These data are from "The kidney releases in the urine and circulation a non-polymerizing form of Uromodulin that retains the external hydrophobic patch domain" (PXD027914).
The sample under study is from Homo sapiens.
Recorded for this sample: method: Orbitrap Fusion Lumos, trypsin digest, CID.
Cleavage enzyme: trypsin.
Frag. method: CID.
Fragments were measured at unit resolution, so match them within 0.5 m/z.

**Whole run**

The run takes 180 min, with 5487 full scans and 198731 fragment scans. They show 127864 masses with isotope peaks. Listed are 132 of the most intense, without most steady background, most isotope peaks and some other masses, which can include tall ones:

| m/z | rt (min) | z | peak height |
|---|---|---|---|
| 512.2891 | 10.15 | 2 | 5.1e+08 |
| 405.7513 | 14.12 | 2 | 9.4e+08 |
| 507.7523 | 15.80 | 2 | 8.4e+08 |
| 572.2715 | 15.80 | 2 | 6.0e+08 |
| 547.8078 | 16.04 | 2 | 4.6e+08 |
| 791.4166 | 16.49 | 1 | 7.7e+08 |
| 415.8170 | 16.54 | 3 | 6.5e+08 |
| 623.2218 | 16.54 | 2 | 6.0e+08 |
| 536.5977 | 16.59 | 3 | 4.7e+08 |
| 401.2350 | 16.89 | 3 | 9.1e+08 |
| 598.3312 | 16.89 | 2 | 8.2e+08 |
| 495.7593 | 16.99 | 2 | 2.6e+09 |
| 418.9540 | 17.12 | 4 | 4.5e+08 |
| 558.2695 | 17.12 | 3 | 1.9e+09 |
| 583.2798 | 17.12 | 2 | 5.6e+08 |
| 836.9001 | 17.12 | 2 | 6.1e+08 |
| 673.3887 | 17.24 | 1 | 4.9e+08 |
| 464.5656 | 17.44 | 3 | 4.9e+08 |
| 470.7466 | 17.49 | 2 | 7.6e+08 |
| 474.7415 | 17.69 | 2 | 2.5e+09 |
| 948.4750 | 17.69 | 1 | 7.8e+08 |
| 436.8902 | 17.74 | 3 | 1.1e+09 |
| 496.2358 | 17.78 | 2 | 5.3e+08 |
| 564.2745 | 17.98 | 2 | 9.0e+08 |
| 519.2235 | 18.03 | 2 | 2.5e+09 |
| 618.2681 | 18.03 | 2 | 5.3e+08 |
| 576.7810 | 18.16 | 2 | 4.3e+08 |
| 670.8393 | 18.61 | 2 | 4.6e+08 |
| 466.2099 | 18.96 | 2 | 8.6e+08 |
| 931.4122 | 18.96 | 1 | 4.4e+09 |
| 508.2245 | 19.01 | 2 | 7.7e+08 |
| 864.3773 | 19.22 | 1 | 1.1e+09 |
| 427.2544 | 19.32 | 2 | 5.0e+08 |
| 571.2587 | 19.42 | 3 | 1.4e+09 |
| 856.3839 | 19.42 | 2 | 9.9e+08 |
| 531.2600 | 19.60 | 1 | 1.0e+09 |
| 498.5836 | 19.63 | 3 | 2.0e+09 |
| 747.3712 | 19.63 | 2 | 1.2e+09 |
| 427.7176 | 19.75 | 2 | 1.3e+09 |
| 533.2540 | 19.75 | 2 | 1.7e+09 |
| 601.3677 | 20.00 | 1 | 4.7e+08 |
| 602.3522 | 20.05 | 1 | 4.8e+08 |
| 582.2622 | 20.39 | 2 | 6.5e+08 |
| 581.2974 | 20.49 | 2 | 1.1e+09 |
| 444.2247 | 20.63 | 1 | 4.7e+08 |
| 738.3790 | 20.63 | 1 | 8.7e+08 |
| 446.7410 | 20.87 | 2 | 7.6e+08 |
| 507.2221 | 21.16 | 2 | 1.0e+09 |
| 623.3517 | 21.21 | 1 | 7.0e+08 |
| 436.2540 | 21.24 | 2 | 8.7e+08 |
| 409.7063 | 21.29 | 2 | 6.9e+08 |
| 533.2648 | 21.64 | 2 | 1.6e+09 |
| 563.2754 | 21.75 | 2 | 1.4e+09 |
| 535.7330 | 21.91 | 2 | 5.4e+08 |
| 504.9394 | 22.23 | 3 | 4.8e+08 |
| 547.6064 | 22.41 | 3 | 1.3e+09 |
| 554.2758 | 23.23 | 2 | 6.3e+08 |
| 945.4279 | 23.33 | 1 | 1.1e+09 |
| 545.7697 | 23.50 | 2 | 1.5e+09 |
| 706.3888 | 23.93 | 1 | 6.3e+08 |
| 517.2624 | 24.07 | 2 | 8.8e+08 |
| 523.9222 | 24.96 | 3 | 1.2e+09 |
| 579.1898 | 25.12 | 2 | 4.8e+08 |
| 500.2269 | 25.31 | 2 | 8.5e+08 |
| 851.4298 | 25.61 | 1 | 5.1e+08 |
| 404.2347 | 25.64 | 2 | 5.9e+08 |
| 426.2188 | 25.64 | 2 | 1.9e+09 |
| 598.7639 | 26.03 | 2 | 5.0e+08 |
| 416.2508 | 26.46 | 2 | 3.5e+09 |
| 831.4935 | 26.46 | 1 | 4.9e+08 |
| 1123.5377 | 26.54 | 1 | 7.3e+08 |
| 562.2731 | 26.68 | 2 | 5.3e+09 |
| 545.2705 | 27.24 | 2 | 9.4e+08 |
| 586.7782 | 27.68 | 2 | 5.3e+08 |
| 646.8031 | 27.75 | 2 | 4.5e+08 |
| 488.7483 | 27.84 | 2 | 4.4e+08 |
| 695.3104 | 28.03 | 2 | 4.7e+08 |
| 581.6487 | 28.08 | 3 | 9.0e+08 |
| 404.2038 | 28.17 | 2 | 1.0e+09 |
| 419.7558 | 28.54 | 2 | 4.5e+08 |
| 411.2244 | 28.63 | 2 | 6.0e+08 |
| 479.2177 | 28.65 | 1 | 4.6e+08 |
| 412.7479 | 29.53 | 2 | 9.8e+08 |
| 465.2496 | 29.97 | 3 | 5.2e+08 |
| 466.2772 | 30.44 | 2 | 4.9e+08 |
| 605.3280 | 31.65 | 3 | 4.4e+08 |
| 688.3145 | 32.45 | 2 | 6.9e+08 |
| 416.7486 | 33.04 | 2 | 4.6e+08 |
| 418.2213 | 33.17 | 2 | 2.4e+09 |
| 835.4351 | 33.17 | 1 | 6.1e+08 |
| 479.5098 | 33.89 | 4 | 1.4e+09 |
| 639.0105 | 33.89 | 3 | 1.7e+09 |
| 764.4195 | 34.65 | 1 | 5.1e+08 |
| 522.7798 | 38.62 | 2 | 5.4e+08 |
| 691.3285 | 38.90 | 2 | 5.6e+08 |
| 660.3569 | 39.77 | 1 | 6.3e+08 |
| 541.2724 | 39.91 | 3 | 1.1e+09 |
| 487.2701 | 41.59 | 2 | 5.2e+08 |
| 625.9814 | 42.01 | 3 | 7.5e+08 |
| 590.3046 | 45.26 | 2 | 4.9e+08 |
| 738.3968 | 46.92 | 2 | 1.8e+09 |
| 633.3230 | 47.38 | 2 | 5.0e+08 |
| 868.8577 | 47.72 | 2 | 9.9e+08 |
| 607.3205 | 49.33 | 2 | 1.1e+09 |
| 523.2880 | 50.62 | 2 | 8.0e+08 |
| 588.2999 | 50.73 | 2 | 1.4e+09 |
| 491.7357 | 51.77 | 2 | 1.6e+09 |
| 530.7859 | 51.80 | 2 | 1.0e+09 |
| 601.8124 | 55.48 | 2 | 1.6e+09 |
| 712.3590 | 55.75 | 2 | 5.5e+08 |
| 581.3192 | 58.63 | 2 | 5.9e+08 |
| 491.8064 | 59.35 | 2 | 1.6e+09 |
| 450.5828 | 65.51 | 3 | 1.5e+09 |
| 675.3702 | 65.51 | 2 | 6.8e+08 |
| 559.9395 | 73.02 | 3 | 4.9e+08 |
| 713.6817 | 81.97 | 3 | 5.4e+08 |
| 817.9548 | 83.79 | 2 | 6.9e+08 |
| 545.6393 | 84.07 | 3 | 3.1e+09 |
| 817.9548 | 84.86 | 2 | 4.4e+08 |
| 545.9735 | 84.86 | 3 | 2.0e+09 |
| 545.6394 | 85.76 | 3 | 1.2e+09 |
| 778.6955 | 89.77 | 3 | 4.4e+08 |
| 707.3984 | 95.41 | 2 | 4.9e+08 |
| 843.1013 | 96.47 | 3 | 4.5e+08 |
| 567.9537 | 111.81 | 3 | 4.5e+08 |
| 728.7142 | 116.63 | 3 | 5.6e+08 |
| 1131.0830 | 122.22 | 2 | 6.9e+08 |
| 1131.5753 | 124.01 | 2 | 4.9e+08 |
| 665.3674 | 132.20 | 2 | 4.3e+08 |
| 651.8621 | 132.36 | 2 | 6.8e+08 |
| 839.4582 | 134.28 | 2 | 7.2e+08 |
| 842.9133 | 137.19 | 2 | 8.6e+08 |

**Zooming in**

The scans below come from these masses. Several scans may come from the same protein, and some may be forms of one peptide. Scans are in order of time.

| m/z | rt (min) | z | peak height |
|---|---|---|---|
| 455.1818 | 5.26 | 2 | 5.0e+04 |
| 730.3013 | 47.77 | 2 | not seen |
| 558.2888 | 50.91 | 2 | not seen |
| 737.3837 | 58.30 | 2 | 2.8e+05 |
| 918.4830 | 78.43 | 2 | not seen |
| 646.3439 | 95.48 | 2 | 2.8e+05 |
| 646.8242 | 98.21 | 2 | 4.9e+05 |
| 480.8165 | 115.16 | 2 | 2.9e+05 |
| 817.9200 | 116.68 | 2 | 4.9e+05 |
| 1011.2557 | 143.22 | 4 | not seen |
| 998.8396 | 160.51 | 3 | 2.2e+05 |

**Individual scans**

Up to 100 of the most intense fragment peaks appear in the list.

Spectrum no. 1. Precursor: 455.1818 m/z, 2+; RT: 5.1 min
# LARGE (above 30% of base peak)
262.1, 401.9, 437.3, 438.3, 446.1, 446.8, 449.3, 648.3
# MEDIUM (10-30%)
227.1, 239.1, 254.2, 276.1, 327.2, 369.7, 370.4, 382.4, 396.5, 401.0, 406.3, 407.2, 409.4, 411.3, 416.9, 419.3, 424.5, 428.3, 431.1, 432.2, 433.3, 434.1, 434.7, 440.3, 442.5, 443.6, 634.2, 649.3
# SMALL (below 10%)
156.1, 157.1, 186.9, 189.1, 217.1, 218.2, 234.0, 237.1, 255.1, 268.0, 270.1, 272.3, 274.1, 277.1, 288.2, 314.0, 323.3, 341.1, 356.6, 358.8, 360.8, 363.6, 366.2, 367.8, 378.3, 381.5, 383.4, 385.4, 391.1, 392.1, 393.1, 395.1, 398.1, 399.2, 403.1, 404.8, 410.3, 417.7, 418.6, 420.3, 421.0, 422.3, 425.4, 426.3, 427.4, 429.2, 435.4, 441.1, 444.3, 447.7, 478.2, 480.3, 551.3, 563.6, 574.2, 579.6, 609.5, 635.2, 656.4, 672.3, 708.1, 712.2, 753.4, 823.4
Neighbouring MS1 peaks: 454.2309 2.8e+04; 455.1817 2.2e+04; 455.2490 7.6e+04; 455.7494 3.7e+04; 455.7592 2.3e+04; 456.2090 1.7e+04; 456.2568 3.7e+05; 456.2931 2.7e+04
Peptide call: TC(cam)PC(cam)DTR
Estimated confidence: 90%
Protein: Voltage-dependent calcium channel subunit alpha-2/delta-1 (CACNA2D1, P54289)
Fragment annotation: 648.3: y5, 446.1: precursor-H2O^2, 262.1: b2, 649.3: y5 M+1, 634.2: b5, 276.1: y2, 391.1: y3, 341.1: b3-H2O, 635.2: b5 M+1, 551.3: y4, 234.0: a2

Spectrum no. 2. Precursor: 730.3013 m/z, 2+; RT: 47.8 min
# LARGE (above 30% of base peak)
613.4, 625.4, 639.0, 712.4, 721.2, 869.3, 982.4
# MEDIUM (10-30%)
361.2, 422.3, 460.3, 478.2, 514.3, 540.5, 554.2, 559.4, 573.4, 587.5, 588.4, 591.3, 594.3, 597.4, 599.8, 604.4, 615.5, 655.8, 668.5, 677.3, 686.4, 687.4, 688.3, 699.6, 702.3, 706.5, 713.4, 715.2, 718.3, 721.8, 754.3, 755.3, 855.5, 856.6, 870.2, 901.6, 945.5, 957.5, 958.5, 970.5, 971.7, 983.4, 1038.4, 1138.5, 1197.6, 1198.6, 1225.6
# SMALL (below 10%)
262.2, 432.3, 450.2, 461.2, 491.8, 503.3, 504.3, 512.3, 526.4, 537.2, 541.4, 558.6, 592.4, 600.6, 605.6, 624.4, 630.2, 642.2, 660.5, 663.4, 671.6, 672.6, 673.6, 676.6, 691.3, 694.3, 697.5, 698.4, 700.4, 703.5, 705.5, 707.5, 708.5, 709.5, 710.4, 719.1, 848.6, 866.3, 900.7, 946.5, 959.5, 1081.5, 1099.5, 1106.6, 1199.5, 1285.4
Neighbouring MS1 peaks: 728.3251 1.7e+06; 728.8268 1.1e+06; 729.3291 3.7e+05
Peptide call: SFSGVLDC(cam)GN(deam)C(cam)SR
Estimated confidence: 98%
Protein: Voltage-dependent calcium channel subunit alpha-2/delta-1 (CACNA2D1, P54289)
Fragment annotation: 982.4: y8, 869.3: y7, 721.2: precursor-H2O^2, 613.4: y11^2, 754.3: y6, 460.3: b5-H2O, 983.4: y8 M+1, 870.2: y7 M+1, 594.3: y5, 706.5: b7, 1198.6: b11, 573.4: b6-H2O, 591.3: b6, 478.2: b5, 755.3: y6 M+1, 1138.5: y10, 422.3: y3, 1225.6: y11, 1038.4: b10, 361.2: b4-H2O, 707.5: b7 M+1, 450.2: a5, 262.2: y2, 537.2: y4, 866.3: b8, 1081.5: y9, 592.4: b6 M+1, 461.2: b5-H2O M+1, 1285.4: b12, 491.8: y8^2, 1199.5: b11 M+1

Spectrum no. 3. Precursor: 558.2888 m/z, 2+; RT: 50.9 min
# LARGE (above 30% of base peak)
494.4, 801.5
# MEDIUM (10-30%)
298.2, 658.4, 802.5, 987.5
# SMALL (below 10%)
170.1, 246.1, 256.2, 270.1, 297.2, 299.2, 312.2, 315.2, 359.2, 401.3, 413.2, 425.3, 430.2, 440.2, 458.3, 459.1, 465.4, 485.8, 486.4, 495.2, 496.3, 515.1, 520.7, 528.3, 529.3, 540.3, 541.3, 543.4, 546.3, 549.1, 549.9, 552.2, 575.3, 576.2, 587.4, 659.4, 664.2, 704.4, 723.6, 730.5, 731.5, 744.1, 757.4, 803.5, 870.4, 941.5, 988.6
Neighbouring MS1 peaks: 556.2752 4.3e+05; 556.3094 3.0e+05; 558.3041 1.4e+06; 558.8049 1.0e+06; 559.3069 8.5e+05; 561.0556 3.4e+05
Peptide call: ADDGVAEVLAR
Estimated confidence: 90%
Protein: 2-oxoglutarate and iron-dependent oxygenase domain-containing protein 3 (OGFOD3, Q6PK18)
Fragment annotation: 658.4: y6, 549.1: precursor-H2O^2, 170.1: b2-NH3, 587.4: y5, 659.4: y6 M+1, 870.4: b9, 359.2: y3, 529.3: b6, 246.1: y2, 941.5: b10

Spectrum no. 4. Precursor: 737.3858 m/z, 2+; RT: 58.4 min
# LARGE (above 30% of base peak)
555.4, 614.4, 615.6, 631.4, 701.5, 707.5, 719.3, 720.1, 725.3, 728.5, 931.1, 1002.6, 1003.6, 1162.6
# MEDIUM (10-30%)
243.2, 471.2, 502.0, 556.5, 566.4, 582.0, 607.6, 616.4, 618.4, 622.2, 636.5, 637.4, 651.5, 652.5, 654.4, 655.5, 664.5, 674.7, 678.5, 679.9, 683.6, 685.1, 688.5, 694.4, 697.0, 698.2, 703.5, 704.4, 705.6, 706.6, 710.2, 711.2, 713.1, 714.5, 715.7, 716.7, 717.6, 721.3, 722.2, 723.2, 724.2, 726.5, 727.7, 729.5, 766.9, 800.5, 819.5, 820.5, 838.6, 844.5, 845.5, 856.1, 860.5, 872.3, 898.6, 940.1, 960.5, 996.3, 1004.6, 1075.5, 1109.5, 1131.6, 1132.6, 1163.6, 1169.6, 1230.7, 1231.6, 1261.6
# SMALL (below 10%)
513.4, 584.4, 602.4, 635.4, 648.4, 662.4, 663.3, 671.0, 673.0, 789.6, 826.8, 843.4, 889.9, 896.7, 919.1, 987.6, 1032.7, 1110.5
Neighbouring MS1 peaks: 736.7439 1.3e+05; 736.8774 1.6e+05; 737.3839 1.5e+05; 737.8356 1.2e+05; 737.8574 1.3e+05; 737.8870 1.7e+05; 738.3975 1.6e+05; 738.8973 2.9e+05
Peptide call: VLVSDC(cam)GEPVLGTK
Estimated confidence: 99%
Protein: Cadherin-related family member 2 (CDHR2, Q9BYE9)
Fragment annotation: 728.5: precursor-H2O^2, 631.4: y12^2, 1162.6: y11, 614.4: y6, 582.0: y11^2, 860.5: b8, 800.5: y8, 1169.6: b11, 1075.5: y10, 960.5: y9, 1261.6: y12, 1163.6: y11 M+1

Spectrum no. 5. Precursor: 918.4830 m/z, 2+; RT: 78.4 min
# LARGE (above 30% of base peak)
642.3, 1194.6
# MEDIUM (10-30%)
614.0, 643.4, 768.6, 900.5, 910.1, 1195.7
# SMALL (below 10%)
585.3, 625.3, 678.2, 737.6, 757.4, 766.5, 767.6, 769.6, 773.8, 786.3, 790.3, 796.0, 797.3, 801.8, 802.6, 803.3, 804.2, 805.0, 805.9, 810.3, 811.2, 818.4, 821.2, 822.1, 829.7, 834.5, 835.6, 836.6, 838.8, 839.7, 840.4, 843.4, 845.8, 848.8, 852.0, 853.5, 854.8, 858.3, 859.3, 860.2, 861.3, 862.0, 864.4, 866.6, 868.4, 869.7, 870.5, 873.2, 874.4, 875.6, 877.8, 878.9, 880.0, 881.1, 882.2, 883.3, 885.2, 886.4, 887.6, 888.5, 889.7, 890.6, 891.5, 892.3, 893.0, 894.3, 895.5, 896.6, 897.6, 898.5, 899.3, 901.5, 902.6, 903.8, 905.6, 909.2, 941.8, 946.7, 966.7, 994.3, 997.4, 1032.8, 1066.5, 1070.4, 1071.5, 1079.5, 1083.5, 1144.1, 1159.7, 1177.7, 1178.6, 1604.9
Peptide call: NLGPLDREAIDPALEGR
Estimated confidence: 99%
Protein: Cadherin-related family member 2 (CDHR2, Q9BYE9)
Fragment annotation: 1194.6: b11, 642.3: y6, 1195.7: b11 M+1, 643.4: y6 M+1, 614.0: y11^2, 1177.7: b11-NH3, 1604.9: b15, 625.3: y6-NH3, 966.7: b9, 1178.6: b11-NH3 M+1

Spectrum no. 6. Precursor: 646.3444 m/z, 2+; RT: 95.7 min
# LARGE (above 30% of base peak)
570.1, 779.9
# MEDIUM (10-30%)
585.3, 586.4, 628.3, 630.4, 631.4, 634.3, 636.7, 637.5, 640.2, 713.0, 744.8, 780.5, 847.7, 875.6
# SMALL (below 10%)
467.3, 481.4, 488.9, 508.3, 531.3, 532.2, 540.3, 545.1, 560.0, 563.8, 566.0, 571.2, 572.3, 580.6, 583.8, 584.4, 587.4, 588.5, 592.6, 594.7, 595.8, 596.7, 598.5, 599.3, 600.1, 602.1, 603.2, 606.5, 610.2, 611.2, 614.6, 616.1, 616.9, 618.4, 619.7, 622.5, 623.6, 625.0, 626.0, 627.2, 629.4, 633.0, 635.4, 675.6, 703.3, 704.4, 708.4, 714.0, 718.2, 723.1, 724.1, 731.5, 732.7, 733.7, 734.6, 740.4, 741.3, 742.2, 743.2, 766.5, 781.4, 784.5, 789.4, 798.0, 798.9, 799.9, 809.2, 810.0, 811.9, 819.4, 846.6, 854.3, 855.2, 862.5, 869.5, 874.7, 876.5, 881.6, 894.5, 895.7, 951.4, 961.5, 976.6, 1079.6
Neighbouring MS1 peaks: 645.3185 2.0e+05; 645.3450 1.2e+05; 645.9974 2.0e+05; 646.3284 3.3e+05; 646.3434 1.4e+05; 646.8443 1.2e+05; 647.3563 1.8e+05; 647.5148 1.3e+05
Peptide call: VLGAGWAEGYLR
Estimated confidence: 80%
Protein: Cadherin-related family member 2 (CDHR2, Q9BYE9), if the peptide is right
Fragment annotation: 708.4: y6, 1079.6: y10, 584.4: b6, 784.5: b8, 894.5: y7, 508.3: y4

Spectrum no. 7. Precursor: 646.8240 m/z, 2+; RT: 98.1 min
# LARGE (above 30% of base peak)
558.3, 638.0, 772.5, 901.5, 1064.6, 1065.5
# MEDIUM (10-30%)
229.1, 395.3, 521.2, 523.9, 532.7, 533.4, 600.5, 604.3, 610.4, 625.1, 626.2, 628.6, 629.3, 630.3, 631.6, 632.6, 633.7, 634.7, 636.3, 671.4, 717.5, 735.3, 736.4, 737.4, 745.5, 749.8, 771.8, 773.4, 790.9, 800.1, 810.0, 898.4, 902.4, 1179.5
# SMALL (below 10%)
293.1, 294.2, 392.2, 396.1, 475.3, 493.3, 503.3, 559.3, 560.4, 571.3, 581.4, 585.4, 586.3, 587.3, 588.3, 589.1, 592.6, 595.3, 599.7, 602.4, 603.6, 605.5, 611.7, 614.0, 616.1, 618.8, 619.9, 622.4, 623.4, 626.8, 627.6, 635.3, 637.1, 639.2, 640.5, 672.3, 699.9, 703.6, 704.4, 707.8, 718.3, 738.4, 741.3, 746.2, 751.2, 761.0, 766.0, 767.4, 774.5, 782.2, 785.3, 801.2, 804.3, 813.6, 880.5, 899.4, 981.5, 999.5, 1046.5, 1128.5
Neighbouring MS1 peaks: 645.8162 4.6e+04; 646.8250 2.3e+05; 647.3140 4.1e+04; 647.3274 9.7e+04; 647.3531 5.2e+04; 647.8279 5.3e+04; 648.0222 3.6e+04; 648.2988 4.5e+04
Peptide call: LDYETLYTFK
Estimated confidence: 99%
Protein: Cadherin-related family member 2 (CDHR2, Q9BYE9)
Fragment annotation: 638.0: precursor-H2O^2, 1064.6: y8, 772.5: y6, 558.3: y4, 901.5: y7, 1065.5: y8 M+1, 735.3: b6, 395.3: y3, 898.4: b7, 671.4: y5, 521.2: b4, 773.4: y6 M+1, 229.1: b2, 604.3: b5-H2O, 902.4: y7 M+1, 1179.5: y9, 736.4: b6 M+1, 672.3: y5 M+1, 622.4: b5, 559.3: y4 M+1, 503.3: b4-H2O, 294.2: y2, 392.2: b3, 981.5: b8-H2O, 999.5: b8, 880.5: b7-H2O, 493.3: a4, 899.4: b7 M+1, 396.1: y3 M+1, 1046.5: y8-H2O, 1128.5: b9-H2O

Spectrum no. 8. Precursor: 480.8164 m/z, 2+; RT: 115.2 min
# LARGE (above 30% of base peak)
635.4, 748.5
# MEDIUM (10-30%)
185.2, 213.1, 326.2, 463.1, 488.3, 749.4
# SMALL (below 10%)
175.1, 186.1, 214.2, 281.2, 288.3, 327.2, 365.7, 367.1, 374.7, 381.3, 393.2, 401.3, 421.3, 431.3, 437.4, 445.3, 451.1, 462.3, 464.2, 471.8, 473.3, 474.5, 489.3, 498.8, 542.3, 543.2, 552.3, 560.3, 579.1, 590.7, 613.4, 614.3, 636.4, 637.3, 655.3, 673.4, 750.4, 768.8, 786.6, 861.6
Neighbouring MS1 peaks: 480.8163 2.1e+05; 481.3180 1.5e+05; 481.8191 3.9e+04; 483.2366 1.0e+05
Peptide call: VILFSILR
Estimated confidence: 99%
Protein: Cadherin-related family member 2 (CDHR2, Q9BYE9)
Fragment annotation: 748.5: y6, 635.4: y5, 213.1: b2, 749.4: y6 M+1, 185.2: a2, 488.3: y4, 326.2: b3, 473.3: b4, 471.8: precursor-H2O^2, 636.4: y5 M+1, 374.7: y6^2, 401.3: y3, 445.3: a4, 288.3: y2, 786.6: b7, 861.6: y7, 560.3: b5, 489.3: y4 M+1

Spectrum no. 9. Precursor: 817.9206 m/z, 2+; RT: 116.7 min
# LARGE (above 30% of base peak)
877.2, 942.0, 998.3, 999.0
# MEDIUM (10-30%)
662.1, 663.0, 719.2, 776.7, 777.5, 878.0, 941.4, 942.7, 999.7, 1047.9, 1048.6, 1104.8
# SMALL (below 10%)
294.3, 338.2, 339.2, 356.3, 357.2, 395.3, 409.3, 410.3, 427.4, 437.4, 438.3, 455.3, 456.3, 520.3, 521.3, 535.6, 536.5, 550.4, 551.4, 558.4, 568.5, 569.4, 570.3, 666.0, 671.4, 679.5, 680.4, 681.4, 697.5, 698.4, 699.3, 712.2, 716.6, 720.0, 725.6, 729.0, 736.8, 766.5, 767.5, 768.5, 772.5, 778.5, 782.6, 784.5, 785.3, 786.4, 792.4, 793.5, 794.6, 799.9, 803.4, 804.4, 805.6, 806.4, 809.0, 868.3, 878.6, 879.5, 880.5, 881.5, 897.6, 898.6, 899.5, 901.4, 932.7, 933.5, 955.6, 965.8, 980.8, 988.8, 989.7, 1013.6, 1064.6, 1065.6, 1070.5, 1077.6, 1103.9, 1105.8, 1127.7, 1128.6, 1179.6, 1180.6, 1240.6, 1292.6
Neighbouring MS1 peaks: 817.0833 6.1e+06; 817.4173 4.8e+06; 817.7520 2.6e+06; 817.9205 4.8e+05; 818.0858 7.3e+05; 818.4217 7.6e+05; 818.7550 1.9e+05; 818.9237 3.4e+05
Compared with scan 7, the neutral mass is about 342.19 Da heavier. The peaks in common include scan 7's y3, y4, y6, y7, y8 and y9. Shifted by that mass: scan 7's b6 to 1077.6 (b10 here).
Peptide call: LASALDYETLYTFK
Estimated confidence: 90%
Protein: Cadherin-related family member 2 (CDHR2, Q9BYE9)
Fragment annotation: 1179.6: y9, 558.4: y4, 1064.6: y8, 901.4: y7, 772.5: y6, 1292.6: y10, 1180.6: y9 M+1, 395.3: y3, 1077.6: b10, 1065.6: y8 M+1

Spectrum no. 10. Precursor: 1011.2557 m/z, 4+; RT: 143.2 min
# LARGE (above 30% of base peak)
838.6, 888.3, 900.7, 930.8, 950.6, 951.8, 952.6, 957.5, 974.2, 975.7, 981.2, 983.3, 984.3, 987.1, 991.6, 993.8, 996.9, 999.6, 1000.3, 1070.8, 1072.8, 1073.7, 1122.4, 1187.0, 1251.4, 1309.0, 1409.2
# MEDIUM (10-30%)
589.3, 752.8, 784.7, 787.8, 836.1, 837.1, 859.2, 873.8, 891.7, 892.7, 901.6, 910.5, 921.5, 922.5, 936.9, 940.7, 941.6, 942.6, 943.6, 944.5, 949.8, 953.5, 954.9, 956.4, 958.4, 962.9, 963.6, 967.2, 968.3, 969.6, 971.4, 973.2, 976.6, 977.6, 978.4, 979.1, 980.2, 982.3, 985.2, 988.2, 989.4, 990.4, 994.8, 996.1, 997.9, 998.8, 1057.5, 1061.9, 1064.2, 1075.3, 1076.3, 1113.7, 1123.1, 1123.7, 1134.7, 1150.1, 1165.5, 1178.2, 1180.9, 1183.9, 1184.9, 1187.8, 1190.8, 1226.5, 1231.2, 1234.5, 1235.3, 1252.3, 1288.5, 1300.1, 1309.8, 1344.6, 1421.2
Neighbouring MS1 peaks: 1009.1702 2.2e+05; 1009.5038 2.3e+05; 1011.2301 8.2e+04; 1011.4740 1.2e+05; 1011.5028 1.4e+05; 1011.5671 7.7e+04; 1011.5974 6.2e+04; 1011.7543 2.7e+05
Peptide call: VN(deam)GSLDREQLLEADEEVQLQVTATETHLNIYGQEAK
Estimated confidence: 55%
Protein: Cadherin-related family member 2 (CDHR2, Q9BYE9), if the peptide is right
Fragment annotation: 1072.8: y19^2, 1122.4: y20^2, 900.7: b16^2, 1187.0: y21^2, 1000.3: b9, 838.6: y15^2, 1070.8: b19^2, 1309.0: y23^2, 1251.4: y22^2, 1134.7: b20^2, 836.1: b15^2, 1226.5: b11

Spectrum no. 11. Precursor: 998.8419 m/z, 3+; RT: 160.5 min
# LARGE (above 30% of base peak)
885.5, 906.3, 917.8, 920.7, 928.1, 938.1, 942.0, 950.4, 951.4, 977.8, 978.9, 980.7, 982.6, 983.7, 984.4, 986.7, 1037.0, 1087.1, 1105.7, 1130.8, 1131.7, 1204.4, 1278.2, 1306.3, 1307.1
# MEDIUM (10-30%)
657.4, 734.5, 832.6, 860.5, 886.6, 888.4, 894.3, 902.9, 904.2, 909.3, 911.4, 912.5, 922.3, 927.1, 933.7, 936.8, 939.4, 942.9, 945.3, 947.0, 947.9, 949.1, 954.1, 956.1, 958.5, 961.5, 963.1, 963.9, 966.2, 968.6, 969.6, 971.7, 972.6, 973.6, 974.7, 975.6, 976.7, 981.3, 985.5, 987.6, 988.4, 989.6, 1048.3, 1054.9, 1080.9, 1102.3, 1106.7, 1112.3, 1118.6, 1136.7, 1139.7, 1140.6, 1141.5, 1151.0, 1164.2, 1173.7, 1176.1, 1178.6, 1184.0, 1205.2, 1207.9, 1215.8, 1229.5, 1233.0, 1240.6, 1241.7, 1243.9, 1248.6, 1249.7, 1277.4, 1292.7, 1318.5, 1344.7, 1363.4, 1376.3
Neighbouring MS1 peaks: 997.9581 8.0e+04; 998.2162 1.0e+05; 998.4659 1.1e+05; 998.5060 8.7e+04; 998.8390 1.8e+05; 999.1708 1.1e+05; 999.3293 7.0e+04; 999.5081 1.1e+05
Peptide call: LGVLGFFSTGDKHATGN(deam)WGYLDQVAALR
Estimated confidence: 50%
Other contenders: LGVLGFFSTGDKHATGNWGYLDQVAALR selected as M+1, 10%
Deamidation and a 13C precursor both add about 1 Da.
Protein: Cocaine esterase (CES2, O00748), if the peptide is right
Fragment annotation, assuming the first: 1037.0: y19^2, 1278.2: y23^2, 1105.7: y10, 885.5: y8, 1363.4: y25^2, 1112.3: b21^2, 886.6: y8 M+1, 961.5: b10-H2O or y27^3, 1106.7: y10 M+1, 657.4: y6, 734.5: b7

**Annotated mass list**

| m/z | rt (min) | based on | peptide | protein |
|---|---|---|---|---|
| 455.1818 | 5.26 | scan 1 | TC(cam)PC(cam)DTR | CACNA2D1 |
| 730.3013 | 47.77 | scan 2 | SFSGVLDC(cam)GN(deam)C(cam)SR | CACNA2D1 |
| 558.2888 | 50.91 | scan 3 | ADDGVAEVLAR | OGFOD3 |
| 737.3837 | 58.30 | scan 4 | VLVSDC(cam)GEPVLGTK | CDHR2 |
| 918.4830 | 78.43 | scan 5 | NLGPLDREAIDPALEGR | CDHR2 |
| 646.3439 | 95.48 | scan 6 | VLGAGWAEGYLR (uncertain) | CDHR2, if the peptide is right |
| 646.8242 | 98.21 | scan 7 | LDYETLYTFK | CDHR2 |
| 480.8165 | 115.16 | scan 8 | VILFSILR | CDHR2 |
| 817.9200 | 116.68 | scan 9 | LASALDYETLYTFK | CDHR2 |
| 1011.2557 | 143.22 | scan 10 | VN(deam)GSLDREQLLEADEEVQLQVTATETHLNIYGQEAK (uncertain) | CDHR2, if the peptide is right |
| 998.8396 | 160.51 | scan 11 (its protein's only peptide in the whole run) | LGVLGFFSTGDKHATGN(deam)WGYLDQVAALR (uncertain) | CES2, if the peptide is right (rests on one peptide) |

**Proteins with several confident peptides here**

- Scans 1 and 2: 2 peptides of Voltage-dependent calcium channel subunit alpha-2/delta-1 (CACNA2D1, P54289). These scans cover residues 989-1001 and 1023-1029 of its 1103 residues.
- Scans 4, 5, 7, 8 and 9: 5 peptides of Cadherin-related family member 2 (CDHR2, Q9BYE9). These scans cover residues 81-94, 644-660, 665-678 and 963-970 of its 1310 residues. Scans 6 and 10 may belong here too.